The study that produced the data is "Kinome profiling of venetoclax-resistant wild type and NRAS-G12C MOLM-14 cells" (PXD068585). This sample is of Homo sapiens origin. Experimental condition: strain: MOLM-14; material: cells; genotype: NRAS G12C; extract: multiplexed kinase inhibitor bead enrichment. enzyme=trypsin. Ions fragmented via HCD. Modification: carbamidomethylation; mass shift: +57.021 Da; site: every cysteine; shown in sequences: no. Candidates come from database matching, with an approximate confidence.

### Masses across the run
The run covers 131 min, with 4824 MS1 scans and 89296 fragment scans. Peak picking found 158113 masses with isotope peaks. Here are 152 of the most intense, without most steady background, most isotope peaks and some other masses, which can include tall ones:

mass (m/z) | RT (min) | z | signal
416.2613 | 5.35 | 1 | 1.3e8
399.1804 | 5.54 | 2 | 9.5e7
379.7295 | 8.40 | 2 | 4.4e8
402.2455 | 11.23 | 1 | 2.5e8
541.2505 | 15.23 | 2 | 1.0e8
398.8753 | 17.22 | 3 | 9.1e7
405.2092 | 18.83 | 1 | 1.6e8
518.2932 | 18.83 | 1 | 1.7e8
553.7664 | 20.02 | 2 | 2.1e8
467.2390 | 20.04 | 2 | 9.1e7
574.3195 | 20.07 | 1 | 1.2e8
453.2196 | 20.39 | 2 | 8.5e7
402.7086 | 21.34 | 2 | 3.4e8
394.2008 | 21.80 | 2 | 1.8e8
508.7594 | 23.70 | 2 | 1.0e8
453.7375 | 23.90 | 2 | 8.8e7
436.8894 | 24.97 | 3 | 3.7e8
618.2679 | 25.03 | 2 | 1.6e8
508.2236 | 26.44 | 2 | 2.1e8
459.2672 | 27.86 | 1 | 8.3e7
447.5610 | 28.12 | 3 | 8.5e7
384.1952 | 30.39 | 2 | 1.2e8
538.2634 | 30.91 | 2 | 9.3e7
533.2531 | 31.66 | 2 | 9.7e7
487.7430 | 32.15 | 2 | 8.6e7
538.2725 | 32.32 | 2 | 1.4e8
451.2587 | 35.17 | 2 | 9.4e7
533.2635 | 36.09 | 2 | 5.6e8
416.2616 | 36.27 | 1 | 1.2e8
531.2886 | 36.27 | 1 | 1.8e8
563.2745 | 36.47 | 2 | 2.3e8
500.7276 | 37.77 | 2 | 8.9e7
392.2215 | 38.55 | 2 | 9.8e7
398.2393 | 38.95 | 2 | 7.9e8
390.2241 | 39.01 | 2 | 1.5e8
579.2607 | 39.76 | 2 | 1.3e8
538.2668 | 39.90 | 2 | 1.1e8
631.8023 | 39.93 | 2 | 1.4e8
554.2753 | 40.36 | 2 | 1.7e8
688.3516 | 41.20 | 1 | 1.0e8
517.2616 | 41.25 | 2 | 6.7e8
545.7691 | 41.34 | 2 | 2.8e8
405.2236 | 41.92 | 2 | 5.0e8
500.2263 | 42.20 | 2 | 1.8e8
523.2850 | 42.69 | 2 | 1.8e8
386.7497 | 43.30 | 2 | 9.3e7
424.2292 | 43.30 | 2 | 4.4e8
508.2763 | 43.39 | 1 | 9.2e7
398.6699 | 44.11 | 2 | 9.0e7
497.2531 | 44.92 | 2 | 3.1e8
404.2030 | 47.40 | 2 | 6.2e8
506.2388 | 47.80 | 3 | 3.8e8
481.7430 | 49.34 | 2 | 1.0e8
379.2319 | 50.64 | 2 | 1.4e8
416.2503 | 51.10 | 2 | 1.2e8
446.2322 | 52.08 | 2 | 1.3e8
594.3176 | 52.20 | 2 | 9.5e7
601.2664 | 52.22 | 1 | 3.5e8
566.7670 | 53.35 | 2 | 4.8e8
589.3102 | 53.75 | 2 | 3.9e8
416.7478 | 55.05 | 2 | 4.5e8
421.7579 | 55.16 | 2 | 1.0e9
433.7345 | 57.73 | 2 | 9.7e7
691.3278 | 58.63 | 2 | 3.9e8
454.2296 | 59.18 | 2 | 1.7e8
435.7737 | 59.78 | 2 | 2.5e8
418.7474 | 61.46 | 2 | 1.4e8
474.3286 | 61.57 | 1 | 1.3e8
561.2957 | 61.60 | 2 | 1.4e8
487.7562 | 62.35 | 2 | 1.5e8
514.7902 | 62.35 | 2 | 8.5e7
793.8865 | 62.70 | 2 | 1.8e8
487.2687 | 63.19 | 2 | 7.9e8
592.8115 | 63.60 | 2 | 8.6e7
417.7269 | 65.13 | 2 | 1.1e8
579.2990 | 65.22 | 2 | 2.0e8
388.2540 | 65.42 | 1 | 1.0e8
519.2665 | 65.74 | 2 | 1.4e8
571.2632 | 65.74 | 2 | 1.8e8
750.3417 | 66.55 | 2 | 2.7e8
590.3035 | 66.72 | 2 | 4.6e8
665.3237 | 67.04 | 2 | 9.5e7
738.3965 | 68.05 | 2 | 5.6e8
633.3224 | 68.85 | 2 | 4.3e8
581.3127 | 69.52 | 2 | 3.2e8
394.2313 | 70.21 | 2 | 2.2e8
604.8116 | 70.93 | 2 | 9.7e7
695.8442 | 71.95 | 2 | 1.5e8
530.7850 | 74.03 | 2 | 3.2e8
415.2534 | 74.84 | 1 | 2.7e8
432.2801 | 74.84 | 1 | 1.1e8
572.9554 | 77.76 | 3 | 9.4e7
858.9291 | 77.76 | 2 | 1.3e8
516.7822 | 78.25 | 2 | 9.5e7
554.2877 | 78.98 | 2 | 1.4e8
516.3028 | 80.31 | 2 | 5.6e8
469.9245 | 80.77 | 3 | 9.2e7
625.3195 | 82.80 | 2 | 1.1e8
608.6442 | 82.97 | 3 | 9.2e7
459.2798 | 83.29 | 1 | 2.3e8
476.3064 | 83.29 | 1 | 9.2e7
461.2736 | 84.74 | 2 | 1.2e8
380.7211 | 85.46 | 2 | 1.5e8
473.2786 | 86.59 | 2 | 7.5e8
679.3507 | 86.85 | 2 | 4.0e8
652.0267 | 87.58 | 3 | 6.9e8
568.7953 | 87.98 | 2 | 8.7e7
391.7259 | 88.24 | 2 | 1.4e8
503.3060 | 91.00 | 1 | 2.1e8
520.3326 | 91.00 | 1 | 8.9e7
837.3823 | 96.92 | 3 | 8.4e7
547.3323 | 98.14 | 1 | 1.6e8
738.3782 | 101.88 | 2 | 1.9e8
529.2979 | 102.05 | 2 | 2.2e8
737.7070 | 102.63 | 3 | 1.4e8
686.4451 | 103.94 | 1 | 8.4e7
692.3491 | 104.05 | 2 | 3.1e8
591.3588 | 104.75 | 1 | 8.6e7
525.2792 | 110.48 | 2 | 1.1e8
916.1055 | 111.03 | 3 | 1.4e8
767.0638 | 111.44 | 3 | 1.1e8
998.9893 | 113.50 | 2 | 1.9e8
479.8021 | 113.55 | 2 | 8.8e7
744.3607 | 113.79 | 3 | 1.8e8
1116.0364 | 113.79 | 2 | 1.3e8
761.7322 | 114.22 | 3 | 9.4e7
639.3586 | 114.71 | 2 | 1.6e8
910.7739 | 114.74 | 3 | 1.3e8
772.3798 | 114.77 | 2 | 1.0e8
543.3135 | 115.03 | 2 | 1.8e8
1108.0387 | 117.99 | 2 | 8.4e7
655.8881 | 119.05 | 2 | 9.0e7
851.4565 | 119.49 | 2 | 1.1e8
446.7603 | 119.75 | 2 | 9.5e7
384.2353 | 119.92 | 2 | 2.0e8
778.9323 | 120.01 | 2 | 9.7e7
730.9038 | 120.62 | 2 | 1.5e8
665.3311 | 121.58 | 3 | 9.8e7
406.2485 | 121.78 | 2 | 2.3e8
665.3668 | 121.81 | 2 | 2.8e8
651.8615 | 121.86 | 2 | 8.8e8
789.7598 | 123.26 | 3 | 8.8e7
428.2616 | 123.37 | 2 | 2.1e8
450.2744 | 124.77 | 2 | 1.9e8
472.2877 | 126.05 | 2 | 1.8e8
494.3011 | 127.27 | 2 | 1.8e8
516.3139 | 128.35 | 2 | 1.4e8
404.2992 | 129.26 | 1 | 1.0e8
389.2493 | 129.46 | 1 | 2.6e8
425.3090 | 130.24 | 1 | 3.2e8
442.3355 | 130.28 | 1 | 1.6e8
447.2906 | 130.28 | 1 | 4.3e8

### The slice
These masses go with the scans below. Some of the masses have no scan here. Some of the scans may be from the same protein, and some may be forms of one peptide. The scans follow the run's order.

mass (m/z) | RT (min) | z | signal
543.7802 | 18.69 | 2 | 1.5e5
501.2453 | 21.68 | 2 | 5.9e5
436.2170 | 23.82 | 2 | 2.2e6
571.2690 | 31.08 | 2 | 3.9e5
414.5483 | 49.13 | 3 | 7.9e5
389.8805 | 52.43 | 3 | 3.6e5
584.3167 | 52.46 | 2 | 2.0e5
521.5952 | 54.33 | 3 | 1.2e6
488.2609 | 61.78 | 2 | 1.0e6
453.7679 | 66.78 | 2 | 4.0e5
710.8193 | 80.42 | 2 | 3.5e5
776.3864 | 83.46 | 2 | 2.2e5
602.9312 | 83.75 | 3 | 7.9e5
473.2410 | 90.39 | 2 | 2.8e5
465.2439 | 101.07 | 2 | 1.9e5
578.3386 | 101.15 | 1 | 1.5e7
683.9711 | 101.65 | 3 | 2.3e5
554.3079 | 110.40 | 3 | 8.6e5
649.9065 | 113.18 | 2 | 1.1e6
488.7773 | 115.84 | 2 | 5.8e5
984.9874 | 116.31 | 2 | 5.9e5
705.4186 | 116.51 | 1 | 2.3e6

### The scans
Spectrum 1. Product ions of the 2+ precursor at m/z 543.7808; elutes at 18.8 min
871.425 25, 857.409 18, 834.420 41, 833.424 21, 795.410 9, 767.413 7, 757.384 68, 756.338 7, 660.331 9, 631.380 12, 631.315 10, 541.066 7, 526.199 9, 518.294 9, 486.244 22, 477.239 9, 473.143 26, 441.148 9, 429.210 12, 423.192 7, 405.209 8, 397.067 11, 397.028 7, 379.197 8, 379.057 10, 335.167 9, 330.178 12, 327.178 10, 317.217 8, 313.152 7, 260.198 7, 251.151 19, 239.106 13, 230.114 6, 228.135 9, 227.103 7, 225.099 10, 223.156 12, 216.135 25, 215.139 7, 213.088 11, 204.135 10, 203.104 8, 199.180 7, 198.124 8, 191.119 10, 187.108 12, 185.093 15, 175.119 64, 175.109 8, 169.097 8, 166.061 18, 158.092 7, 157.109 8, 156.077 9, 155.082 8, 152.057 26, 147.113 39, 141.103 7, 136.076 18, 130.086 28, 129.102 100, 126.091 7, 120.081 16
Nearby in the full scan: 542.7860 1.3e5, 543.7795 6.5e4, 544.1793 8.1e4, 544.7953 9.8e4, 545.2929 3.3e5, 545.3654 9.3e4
Candidate peptides:
- SKNPGEALDR: 90%
From: Phosphatidylinositol 4,5-bisphosphate 3-kinase catalytic subunit delta isoform (PIK3CD, O00329)
Matched peaks:
ion	m/z
y1-H2O	157.109
y1-NH3	158.092
y1	175.119
b2-H2O	198.124
b2	216.135
b3-NH3	313.152
b3	330.178
y7++	379.197
y6	660.331
y7	757.384
y8	871.425

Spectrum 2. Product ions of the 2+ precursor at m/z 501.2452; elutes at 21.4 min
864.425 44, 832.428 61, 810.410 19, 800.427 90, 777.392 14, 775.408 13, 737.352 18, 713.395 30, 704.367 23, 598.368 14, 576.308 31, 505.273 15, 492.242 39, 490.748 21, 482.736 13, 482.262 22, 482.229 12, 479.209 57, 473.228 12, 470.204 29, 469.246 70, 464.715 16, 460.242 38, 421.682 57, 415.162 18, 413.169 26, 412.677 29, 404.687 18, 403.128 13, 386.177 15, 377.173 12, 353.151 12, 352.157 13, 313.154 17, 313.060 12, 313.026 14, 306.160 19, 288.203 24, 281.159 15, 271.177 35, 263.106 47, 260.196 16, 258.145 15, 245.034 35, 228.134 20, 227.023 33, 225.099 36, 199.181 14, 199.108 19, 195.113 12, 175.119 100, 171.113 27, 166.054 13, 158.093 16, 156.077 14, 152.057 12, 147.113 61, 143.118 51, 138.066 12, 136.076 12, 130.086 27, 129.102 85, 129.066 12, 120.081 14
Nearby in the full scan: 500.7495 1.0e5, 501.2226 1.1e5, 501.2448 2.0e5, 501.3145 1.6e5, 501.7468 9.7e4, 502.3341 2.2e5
Candidate peptides:
- HSDNIM[Oxidation]IR: 99%
From: Phosphatidylinositol 4,5-bisphosphate 3-kinase catalytic subunit delta isoform (PIK3CD, O00329)
Matched peaks:
ion	m/z
y1-NH3	158.093
y1	175.119
b2	225.099
y2-NH3	271.177
y2	288.203
prec-CH4SO++	469.246
prec-H2O++	492.242
y5-CH4SO	598.368
y6-CH4SO	713.395
y6	777.392
y7-CH4SO	800.427
y7	864.425

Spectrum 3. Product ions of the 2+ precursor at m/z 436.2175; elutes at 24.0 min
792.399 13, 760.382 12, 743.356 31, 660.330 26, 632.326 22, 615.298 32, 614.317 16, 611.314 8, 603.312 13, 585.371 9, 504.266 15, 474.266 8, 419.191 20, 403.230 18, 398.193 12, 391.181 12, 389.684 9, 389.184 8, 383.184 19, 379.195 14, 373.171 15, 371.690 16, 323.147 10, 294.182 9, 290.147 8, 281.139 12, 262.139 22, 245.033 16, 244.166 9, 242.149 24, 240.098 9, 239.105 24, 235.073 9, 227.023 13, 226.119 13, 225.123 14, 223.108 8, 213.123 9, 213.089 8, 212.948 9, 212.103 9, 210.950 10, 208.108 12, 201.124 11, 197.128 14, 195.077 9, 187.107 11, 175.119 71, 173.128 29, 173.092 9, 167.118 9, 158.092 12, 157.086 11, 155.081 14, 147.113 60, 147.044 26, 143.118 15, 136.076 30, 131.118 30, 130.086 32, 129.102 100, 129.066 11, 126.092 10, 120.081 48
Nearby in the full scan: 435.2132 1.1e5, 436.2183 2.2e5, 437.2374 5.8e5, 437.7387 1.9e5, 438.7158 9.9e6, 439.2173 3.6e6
Compared with scan 1, the neutral mass is about 215.13 Da lighter. Recurring here: that scan's y1, y6 and y7++.
Candidate peptides:
- NPGEALDR: 99%
From: Phosphatidylinositol 4,5-bisphosphate 3-kinase catalytic subunit delta isoform (PIK3CD, O00329)
Matched peaks:
ion	m/z
y1-NH3	158.092
y1	175.119
b2-NH3	195.077
b2	212.103
y2	290.147
y7++	379.195
y3	403.230
y4	474.266
y5	603.312
y6	660.330

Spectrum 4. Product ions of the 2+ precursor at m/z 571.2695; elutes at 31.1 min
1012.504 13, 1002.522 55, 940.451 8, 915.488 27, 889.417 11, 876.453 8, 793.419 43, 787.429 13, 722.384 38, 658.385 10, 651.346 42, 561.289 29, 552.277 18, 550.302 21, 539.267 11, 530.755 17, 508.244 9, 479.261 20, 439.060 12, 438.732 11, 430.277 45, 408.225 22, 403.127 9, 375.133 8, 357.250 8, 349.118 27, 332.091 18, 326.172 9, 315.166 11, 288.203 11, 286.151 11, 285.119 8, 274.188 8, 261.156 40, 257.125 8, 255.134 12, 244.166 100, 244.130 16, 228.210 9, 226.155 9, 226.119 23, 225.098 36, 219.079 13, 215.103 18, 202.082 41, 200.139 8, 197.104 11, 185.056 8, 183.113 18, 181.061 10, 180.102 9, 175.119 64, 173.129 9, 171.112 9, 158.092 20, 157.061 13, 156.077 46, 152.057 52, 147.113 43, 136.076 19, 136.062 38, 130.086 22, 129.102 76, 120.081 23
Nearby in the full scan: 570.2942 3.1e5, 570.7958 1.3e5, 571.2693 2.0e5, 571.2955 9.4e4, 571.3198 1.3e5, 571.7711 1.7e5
Candidate peptides:
- SNM[Oxidation]AATAAFNK: 99%
From: Phosphatidylinositol 4,5-bisphosphate 3-kinase catalytic subunit delta isoform (PIK3CD, O00329)
Matched peaks:
ion	m/z
immonium F	120.081
y1-H2O	129.102
y1-NH3	130.086
y1	147.113
b2-NH3	185.056
b2	202.082
y2-NH3	244.130
y2	261.156
b3-CH4SO	285.119
int. AATA	315.166
b3-NH3	332.091
b3	349.118
b4-NH3	403.127
y3	408.225
y4	479.261
prec-CH4SO++	539.267
y5	550.302
y6	651.346
y7	722.384
y8	793.419
y9-CH4SO	876.453
y9	940.451
Likely co-fragmented peptide: HSQEELLQR, charge 2, m/z 570.29; its peaks: y1 175.119, b2 225.098, y5 658.385, y6 787.429, y7 915.488, y8 1002.522

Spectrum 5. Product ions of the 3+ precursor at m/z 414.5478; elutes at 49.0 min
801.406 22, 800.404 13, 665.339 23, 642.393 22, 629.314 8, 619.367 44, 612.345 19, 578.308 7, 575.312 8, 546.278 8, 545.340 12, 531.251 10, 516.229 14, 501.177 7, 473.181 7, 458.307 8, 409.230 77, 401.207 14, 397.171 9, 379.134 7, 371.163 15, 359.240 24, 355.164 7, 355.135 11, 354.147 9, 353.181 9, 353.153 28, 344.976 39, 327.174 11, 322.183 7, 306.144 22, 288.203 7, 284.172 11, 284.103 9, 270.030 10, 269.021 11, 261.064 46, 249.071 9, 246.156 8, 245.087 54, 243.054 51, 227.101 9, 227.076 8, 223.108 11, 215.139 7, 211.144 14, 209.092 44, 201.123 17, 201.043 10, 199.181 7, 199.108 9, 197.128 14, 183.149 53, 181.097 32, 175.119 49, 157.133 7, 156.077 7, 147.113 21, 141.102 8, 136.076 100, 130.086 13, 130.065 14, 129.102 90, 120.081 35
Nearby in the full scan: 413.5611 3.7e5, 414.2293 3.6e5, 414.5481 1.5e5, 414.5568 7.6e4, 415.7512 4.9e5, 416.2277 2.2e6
Candidate peptides:
- SEM[Oxidation]HVPSVALR: 90%
From: Phosphatidylinositol 4,5-bisphosphate 3-kinase catalytic subunit delta isoform (PIK3CD, O00329)
Matched peaks:
ion	m/z
y1	175.119
y2	288.203
y3	359.240
y4	458.307
a4	473.181
b4	501.177
y5	545.340
y6	642.393

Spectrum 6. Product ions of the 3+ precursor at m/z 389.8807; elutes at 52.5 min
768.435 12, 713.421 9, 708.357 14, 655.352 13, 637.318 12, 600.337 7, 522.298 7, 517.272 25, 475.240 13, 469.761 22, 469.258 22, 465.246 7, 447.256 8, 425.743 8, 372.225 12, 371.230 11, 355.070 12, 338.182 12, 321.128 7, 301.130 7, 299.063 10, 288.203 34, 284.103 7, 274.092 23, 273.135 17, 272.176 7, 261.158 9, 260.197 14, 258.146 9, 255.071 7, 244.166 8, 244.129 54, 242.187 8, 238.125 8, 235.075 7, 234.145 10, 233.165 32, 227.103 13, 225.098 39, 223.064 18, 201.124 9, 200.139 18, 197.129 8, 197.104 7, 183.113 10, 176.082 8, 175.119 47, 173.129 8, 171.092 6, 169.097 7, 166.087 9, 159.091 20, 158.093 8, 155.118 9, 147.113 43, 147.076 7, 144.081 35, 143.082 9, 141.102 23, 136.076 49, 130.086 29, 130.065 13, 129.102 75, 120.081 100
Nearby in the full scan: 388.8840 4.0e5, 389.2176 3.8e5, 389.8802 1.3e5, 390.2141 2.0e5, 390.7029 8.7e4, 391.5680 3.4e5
Candidate peptides:
- VNWLAHNVSK: 90%
From: Phosphatidylinositol 4,5-bisphosphate 3-kinase catalytic subunit delta isoform (PIK3CD, O00329)
Matched peaks:
ion	m/z
y1-H2O	129.102
y1-NH3	130.086
y1	147.113
immonium W	159.091
y2	234.145
y4	447.256
y6	655.352
y7	768.435

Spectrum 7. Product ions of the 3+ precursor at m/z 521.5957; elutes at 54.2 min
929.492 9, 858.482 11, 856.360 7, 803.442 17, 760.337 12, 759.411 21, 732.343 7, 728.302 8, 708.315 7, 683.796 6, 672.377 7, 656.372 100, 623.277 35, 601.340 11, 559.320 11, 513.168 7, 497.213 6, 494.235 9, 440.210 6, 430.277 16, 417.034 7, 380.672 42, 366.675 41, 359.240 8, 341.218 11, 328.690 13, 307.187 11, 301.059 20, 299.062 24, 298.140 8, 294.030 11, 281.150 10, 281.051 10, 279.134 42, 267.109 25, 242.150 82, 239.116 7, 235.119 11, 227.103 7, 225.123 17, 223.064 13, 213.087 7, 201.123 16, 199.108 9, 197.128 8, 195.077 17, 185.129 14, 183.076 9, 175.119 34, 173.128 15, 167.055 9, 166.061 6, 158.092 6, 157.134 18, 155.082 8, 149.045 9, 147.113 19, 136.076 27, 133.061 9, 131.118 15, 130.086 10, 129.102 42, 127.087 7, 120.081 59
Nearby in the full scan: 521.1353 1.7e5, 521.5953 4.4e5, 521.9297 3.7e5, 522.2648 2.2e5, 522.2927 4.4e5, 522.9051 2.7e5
Candidate peptides:
- HEVQEHFPEALAR: 99%
From: Phosphatidylinositol 4,5-bisphosphate 3-kinase catalytic subunit delta isoform (PIK3CD, O00329)
Matched peaks:
ion	m/z
immonium F	120.081
y1-NH3	158.092
y1	175.119
a2	239.116
b2	267.109
int. PEA	298.140
y6++	328.690
y3	359.240
b6++	380.672
y4	430.277
b4	494.235
y5	559.320
b5	623.277
y6	656.372
a6	732.343
b6	760.337
y7	803.442

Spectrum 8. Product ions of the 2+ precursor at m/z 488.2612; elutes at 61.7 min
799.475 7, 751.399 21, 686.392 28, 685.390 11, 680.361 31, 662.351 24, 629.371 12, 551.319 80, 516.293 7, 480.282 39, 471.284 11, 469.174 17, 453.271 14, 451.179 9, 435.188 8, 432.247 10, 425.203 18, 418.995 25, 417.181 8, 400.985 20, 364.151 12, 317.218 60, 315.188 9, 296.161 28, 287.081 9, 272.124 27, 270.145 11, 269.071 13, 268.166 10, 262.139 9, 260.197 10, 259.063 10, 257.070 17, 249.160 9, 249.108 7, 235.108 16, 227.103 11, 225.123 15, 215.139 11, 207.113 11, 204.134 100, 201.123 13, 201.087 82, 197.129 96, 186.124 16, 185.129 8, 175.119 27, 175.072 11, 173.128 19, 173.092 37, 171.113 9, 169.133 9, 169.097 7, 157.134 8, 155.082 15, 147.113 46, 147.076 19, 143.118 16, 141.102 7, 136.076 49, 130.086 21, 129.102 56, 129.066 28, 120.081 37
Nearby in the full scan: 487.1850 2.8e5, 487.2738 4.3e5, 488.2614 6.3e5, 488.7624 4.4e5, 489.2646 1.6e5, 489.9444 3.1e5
Candidate peptides:
- [Gln->pyro-Glu]-QLAAYIADK: 95%
From: Dystrophin (DMD, P11532)
Matched peaks:
ion	m/z
y1-H2O	129.102
y1-NH3	130.086
immonium Y	136.076
y1	147.113
a2	197.129
b2-H2O	207.113
b2	225.123
y2	262.139
a3	268.166
b3	296.161
y6-H2O	662.351
y6	680.361
y7	751.399

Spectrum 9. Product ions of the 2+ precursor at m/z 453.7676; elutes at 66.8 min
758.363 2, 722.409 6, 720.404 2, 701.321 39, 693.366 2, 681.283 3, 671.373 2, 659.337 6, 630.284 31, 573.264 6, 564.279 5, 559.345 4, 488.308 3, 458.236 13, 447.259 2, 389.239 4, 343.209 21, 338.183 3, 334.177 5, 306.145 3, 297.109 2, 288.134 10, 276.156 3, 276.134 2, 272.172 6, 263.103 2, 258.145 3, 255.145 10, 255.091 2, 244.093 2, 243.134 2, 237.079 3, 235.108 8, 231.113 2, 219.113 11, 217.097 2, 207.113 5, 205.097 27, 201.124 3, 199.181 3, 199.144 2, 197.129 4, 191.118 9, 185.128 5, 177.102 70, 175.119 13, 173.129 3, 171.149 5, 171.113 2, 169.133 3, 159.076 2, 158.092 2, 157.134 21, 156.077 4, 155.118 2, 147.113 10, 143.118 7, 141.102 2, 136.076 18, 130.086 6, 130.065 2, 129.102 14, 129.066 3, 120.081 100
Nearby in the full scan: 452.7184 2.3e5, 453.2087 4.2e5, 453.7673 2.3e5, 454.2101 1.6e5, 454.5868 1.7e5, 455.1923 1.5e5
Candidate peptides:
- ALYAVIEK: 90%
From: Phosphatidylinositol 4,5-bisphosphate 3-kinase catalytic subunit delta isoform (PIK3CD, O00329)
Matched peaks:
ion	m/z
y1-H2O	129.102
y1-NH3	130.086
immonium Y	136.076
y1	147.113
a2	157.134
b2	185.128
y2-H2O	258.145
y2	276.156
y3	389.239
y4	488.308
y5	559.345
y6	722.409

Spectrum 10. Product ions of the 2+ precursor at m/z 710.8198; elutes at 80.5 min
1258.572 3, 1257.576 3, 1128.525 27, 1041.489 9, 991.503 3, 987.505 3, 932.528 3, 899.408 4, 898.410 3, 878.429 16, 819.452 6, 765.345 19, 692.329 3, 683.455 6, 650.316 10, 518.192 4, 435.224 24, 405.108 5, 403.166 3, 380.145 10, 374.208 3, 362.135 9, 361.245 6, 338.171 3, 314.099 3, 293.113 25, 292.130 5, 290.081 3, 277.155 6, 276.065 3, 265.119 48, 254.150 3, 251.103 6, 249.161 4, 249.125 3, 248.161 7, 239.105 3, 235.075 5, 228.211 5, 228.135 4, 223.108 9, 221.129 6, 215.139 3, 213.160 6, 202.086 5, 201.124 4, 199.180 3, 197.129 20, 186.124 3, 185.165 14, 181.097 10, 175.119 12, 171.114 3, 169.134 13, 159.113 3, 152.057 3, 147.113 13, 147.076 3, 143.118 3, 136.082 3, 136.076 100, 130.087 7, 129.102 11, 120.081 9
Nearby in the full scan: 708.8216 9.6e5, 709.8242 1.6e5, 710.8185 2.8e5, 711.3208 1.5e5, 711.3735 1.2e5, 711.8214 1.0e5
Candidate peptides:
- YESYLDCELTK: 99%
From: Phosphatidylinositol 4,5-bisphosphate 3-kinase catalytic subunit delta isoform (PIK3CD, O00329)
Matched peaks:
ion	m/z
y1-H2O	129.102
y1-NH3	130.087
immonium Y	136.076
y1	147.113
int. LT-H2O	197.129
int. LT	215.139
int. SY-CO	223.108
y2	248.161
int. YL-CO	249.161
int. SY	251.103
a2	265.119
int. DC	276.065
int. YL	277.155
int. CE	290.081
b2	293.113
y3	361.245
b3-H2O	362.135
b3	380.145
int. CEL	403.166
int. DCE	405.108
int. LDCE	518.192
y5	650.316
y6	765.345
y7	878.429
y8	1041.489
y9	1128.525
y10	1257.576
y10 13C	1258.572

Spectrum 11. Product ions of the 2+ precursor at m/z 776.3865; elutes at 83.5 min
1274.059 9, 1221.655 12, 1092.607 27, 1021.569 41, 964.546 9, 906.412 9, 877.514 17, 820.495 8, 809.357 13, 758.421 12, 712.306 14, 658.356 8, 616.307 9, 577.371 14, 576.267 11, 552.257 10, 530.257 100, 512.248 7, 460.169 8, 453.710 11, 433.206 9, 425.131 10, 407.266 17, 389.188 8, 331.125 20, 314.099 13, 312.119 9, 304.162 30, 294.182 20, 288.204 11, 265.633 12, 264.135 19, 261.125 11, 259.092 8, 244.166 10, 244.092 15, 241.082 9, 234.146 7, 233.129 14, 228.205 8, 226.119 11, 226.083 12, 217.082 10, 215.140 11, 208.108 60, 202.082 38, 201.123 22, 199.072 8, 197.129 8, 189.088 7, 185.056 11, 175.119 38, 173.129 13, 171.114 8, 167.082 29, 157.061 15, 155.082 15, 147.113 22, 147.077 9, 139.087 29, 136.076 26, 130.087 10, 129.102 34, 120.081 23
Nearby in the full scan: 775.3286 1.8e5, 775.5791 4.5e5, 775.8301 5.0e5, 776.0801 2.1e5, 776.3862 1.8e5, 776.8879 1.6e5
Candidate peptides:
- SNEEAGSGGSVGIIFK: 99%
From: Phosphatidylinositol 4,5-bisphosphate 3-kinase catalytic subunit delta isoform (PIK3CD, O00329)
Matched peaks:
ion	m/z
immonium F	120.081
y1-H2O	129.102
y1-NH3	130.087
y1	147.113
b2-NH3	185.056
b2	202.082
y2	294.182
b3-NH3	314.099
b3	331.125
y3	407.266
b4	460.169
y5	577.371
y8	820.495
y9	877.514
y10	964.546
y11	1021.569
y12	1092.607
y13	1221.655

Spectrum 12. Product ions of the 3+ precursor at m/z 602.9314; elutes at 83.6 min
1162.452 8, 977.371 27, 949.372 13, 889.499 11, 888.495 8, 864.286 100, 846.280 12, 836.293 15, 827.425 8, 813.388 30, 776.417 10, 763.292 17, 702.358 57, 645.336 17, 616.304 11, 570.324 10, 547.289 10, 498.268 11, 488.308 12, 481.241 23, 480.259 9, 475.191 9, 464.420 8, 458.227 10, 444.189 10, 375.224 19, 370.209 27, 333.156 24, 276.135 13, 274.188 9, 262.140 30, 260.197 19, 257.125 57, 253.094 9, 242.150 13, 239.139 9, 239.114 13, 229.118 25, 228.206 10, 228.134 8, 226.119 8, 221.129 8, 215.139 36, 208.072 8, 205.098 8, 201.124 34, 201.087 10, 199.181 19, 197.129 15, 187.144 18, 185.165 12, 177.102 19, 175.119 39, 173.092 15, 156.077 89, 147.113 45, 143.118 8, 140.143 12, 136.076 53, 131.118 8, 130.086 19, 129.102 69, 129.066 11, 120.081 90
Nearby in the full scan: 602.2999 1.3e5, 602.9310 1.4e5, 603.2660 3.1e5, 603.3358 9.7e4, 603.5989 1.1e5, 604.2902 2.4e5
Candidate peptides: no peptide assigned

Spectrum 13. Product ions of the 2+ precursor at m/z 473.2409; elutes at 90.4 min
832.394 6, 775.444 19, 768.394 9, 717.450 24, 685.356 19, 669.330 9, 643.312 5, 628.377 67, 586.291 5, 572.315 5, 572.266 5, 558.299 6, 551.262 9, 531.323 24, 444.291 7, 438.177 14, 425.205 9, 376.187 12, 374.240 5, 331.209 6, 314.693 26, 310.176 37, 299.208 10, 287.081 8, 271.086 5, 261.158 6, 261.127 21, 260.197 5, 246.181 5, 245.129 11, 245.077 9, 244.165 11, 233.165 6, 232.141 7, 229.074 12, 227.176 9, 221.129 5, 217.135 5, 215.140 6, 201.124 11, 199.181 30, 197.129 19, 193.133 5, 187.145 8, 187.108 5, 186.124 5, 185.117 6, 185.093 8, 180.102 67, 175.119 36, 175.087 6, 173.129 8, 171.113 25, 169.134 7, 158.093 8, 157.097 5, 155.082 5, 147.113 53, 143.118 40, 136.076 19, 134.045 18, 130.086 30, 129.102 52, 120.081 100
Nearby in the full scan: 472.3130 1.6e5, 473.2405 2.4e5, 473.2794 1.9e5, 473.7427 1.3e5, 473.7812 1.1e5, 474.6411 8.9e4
Candidate peptides:
- LM[Oxidation]LFDYK: 99%
From: Phosphatidylinositol 4,5-bisphosphate 3-kinase catalytic subunit delta isoform (PIK3CD, O00329)
Matched peaks:
ion	m/z
immonium F	120.081
y1-H2O	129.102
y1-NH3	130.086
immonium Y	136.076
y1	147.113
b2-CH4SO	197.129
b2	261.127
y2	310.176
int. LFD	376.187
y3	425.205
y4	572.266
y5	685.356
y6-CH4SO	768.394
y6	832.394

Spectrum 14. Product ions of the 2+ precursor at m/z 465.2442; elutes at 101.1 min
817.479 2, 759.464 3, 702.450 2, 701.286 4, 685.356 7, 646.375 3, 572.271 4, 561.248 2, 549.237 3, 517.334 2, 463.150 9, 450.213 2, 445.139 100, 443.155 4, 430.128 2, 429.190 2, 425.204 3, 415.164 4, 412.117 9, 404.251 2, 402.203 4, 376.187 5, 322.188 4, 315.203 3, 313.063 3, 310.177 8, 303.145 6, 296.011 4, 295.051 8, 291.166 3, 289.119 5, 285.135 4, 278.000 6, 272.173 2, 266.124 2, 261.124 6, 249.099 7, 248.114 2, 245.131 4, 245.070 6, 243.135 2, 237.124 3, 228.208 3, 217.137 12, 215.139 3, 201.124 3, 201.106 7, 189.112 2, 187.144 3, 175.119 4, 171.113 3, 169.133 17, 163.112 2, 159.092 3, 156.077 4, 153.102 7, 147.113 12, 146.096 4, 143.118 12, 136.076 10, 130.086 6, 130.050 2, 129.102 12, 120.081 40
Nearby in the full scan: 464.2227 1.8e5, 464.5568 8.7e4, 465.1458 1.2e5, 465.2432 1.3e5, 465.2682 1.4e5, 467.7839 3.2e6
Relative to scan 13, the neutral mass is about 15.99 Da lighter. Shared peaks include that scan's y1, y2, y3, y4 and y5. Shifted by that mass: that scan's b2 to 245.131.
Candidate peptides:
- LMLFDYK: 85%
From: Phosphatidylinositol 4,5-bisphosphate 3-kinase catalytic subunit delta isoform (PIK3CD, O00329)
Matched peaks:
ion	m/z
immonium F	120.081
y1-H2O	129.102
y1-NH3	130.086
immonium Y	136.076
y1	147.113
a2	217.137
b2	245.131
y2	310.177
int. LFD	376.187
y3	425.204
y4	572.271
y5	685.356

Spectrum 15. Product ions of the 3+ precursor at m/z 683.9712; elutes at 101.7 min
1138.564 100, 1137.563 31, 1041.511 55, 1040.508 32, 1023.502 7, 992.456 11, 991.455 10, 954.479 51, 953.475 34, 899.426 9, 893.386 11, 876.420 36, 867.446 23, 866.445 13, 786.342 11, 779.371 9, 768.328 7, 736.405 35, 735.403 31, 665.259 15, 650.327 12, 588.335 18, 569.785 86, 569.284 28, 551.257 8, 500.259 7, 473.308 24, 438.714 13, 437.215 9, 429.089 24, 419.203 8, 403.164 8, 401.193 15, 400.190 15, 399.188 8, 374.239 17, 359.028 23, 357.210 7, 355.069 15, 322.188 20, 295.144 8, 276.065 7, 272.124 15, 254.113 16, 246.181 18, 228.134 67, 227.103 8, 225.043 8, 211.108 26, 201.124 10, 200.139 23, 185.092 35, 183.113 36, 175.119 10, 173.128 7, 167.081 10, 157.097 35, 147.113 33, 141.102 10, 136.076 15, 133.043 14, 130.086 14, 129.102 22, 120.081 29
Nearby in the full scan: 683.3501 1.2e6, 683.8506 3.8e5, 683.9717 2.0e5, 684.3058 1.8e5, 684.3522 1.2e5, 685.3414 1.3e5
Candidate peptides:
- GLHEFDSLCDPEVNDFR: 90%
From: Phosphatidylinositol 4,5-bisphosphate 3-kinase catalytic subunit delta isoform (PIK3CD, O00329)
Matched peaks:
ion	m/z
immonium F	120.081
immonium C(cam)	133.043
y1	175.119
y2	322.188
b4-H2O	419.203
b4	437.215
y7++	438.714
y4	551.257
y5	650.327
b7-H2O	768.328
y6	779.371
b7	786.342
y7	876.420
b8	899.426
y8	991.455
y8 13C	992.456

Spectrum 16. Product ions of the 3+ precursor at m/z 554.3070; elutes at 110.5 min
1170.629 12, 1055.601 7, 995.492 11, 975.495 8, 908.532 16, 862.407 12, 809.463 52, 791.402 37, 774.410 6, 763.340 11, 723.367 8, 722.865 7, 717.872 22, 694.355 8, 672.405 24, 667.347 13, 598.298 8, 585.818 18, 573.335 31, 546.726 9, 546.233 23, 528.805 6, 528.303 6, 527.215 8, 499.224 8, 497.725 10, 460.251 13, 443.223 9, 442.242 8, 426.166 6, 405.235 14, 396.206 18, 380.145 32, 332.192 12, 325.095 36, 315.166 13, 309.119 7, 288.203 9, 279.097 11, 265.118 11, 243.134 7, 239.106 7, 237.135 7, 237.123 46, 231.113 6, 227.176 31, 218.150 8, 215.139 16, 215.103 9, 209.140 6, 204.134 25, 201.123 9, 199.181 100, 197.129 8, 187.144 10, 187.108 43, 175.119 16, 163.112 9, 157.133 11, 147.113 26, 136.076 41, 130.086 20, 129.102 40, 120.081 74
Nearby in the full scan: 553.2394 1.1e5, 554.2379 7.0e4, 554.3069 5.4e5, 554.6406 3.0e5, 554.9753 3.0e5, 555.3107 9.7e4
Candidate peptides:
- ILTYDFVHVIQQGK: 99%
From: Phosphatidylinositol 4,5-bisphosphate 3-kinase catalytic subunit delta isoform (PIK3CD, O00329)
Matched peaks:
ion	m/z
immonium F	120.081
y1-H2O	129.102
y1-NH3	130.086
immonium Y	136.076
y1	147.113
y2-NH3	187.108
int. LT-CO	187.144
int. LT-H2O	197.129
a2	199.181
y2	204.134
int. VH-CO	209.140
int. LT	215.139
b2	227.176
int. TY-CO	237.123
int. VH	237.135
int. TY	265.118
int. YD	279.097
y3-NH3	315.166
y3	332.192
int. TYD	380.145
y7++	405.235
int. YDF	426.166
y4-H2O	442.242
y4-NH3	443.223
y4	460.251
int. TYDF	527.215
y9++	528.303
y9++ 13C	528.805
y5	573.335
y10++	585.818
y11++	667.347
y6	672.405
y12++	717.872
y13++	774.410
y7	809.463
y8	908.532
y9	1055.601
y10	1170.629

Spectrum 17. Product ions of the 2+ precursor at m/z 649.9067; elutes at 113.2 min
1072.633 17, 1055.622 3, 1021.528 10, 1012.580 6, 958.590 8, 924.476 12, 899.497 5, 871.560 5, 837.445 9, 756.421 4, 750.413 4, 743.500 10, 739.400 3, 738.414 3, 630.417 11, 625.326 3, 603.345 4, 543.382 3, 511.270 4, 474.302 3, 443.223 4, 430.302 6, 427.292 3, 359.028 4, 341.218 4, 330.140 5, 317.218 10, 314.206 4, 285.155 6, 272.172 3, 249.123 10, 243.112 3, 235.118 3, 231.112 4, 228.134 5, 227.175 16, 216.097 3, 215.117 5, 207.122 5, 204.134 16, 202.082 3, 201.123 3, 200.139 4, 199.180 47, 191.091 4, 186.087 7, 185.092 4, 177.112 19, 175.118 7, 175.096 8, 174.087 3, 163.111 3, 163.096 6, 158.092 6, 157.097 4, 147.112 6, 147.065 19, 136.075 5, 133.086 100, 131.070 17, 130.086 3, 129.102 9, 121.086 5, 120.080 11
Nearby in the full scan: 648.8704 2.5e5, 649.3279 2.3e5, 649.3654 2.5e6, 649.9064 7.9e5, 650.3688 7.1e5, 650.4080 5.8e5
Candidate peptides:
- LINSQISLLIGK: 99%
From: Phosphatidylinositol 4,5-bisphosphate 3-kinase catalytic subunit delta isoform (PIK3CD, O00329)
Matched peaks:
ion	m/z
y1-H2O	129.102
y1-NH3	130.086
y1	147.112
a2	199.180
y2	204.134
b2	227.175
int. ISL	314.206
y3	317.218
int. NSQ	330.140
b3	341.218
int. ISLL	427.292
y4	430.302
int. INSQ	443.223
y5	543.382
y6	630.417
b7-H2O	738.414
b7-NH3	739.400
y7	743.500
b7	756.421
y8	871.560
y9	958.590
y10	1072.633
Likely co-fragmented peptide: EFPSSFESLVR, charge 2, m/z 649.33; its peaks: y1 175.118, y4 474.302, y5 603.345, y6 750.413, y7 837.445, y8 924.476, y9 1021.528

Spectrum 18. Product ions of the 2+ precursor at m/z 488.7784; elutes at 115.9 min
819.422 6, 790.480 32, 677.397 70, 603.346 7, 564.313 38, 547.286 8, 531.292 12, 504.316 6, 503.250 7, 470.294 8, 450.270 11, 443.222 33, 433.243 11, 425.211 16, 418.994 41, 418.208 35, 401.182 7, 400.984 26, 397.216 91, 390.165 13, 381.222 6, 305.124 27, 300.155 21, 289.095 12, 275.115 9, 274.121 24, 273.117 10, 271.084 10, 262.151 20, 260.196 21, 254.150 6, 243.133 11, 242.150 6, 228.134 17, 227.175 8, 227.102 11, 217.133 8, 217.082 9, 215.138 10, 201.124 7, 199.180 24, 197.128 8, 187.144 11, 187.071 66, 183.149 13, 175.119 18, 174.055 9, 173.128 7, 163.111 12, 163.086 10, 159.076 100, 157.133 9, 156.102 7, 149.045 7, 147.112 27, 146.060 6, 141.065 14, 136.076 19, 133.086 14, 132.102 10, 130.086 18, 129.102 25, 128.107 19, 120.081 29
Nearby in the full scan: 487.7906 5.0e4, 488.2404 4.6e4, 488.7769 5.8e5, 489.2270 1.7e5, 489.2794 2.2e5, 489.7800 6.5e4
Candidate peptides:
- DALLNW[Trp->Kynurenin]LK: 90%
From: Phosphatidylinositol 4,5-bisphosphate 3-kinase catalytic subunit delta isoform (PIK3CD, O00329) (or a close relative)
Matched peaks:
ion	m/z
y1-H2O	129.102
y1-NH3	130.086
y1	147.112
a2	159.076
b2	187.071
y2	260.196
b3	300.155
int. LNW[Trp->Kynurenin]	418.208
y3-NH3	433.243
y3	450.270
int. LLNW[Trp->Kynurenin]	531.292
y4-NH3	547.286
y4	564.313
y5	677.397
y6	790.480

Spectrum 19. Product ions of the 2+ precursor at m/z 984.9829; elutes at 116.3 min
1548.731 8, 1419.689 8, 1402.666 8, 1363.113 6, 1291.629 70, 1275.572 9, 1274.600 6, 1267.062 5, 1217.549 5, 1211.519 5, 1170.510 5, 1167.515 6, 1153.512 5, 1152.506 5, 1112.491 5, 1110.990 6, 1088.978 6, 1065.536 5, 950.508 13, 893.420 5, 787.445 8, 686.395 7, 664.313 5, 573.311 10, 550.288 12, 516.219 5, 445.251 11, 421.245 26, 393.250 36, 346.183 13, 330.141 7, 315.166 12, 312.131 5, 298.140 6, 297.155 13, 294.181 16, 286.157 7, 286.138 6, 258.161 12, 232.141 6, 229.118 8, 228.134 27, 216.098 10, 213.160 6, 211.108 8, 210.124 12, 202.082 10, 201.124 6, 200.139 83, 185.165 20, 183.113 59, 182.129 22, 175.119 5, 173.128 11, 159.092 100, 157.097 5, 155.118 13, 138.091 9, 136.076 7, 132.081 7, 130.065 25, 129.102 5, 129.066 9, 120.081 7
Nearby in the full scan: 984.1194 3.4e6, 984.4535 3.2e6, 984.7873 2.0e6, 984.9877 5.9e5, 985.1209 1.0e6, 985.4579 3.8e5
Candidate peptides:
- [Gln->pyro-Glu]-QPLVEQPEDYTLQVNGR: 99%
From: Phosphatidylinositol 4,5-bisphosphate 3-kinase catalytic subunit delta isoform (PIK3CD, O00329)
Matched peaks:
ion	m/z
immonium Y	136.076
y1	175.119
y2	232.141
a3	294.181
y3	346.183
a4	393.250
b4	421.245
y4	445.251
b5	550.288
y5	573.311
y6	686.395
y7	787.445
y8	950.508
y9	1065.536
y11-NH3	1274.600
y11	1291.629
y12-NH3	1402.666
y12	1419.689
y13	1548.731

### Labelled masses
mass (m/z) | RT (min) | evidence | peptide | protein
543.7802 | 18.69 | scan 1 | SKNPGEALDR | PIK3CD
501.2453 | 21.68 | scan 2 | HSDNIM[Oxidation]IR | PIK3CD
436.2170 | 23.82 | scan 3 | NPGEALDR | PIK3CD
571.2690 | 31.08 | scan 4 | SNM[Oxidation]AATAAFNK | PIK3CD
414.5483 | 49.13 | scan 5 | SEM[Oxidation]HVPSVALR | PIK3CD
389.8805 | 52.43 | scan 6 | VNWLAHNVSK | PIK3CD
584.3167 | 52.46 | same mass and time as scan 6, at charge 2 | VNWLAHNVSK | PIK3CD
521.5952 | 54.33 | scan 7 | HEVQEHFPEALAR | PIK3CD
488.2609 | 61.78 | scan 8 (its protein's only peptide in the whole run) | [Gln->pyro-Glu]-QLAAYIADK | DMD (rests on one peptide)
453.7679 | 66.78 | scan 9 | ALYAVIEK | PIK3CD
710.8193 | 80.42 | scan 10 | YESYLDCELTK | PIK3CD
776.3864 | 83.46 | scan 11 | SNEEAGSGGSVGIIFK | PIK3CD
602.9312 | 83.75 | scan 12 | no label | -
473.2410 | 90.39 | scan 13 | LM[Oxidation]LFDYK | PIK3CD
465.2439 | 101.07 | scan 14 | LMLFDYK | PIK3CD
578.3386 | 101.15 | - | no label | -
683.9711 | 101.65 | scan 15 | GLHEFDSLCDPEVNDFR | PIK3CD
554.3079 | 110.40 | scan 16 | ILTYDFVHVIQQGK | PIK3CD
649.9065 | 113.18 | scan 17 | LINSQISLLIGK | PIK3CD
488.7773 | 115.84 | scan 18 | DALLNW[Trp->Kynurenin]LK | PIK3CD (or a close relative)
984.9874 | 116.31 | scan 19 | [Gln->pyro-Glu]-QPLVEQPEDYTLQVNGR | PIK3CD
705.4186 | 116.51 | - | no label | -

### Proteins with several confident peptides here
- Scans 1, 2, 3, 4, 5, 6, 7, 9, 10, 11, 13, 14, 15, 16, 17, 18 and 19: 16 peptides of Phosphatidylinositol 4,5-bisphosphate 3-kinase catalytic subunit delta isoform (PIK3CD, O00329). These scans cover residues 112-140, 230-246, 393-400, 423-429, 536-548, 621-631, 653-663, 764-779, 842-870, 895-902, 933-946 and 1031-1040 of its 1044 residues. 1 of the peptides could also come from a close relative.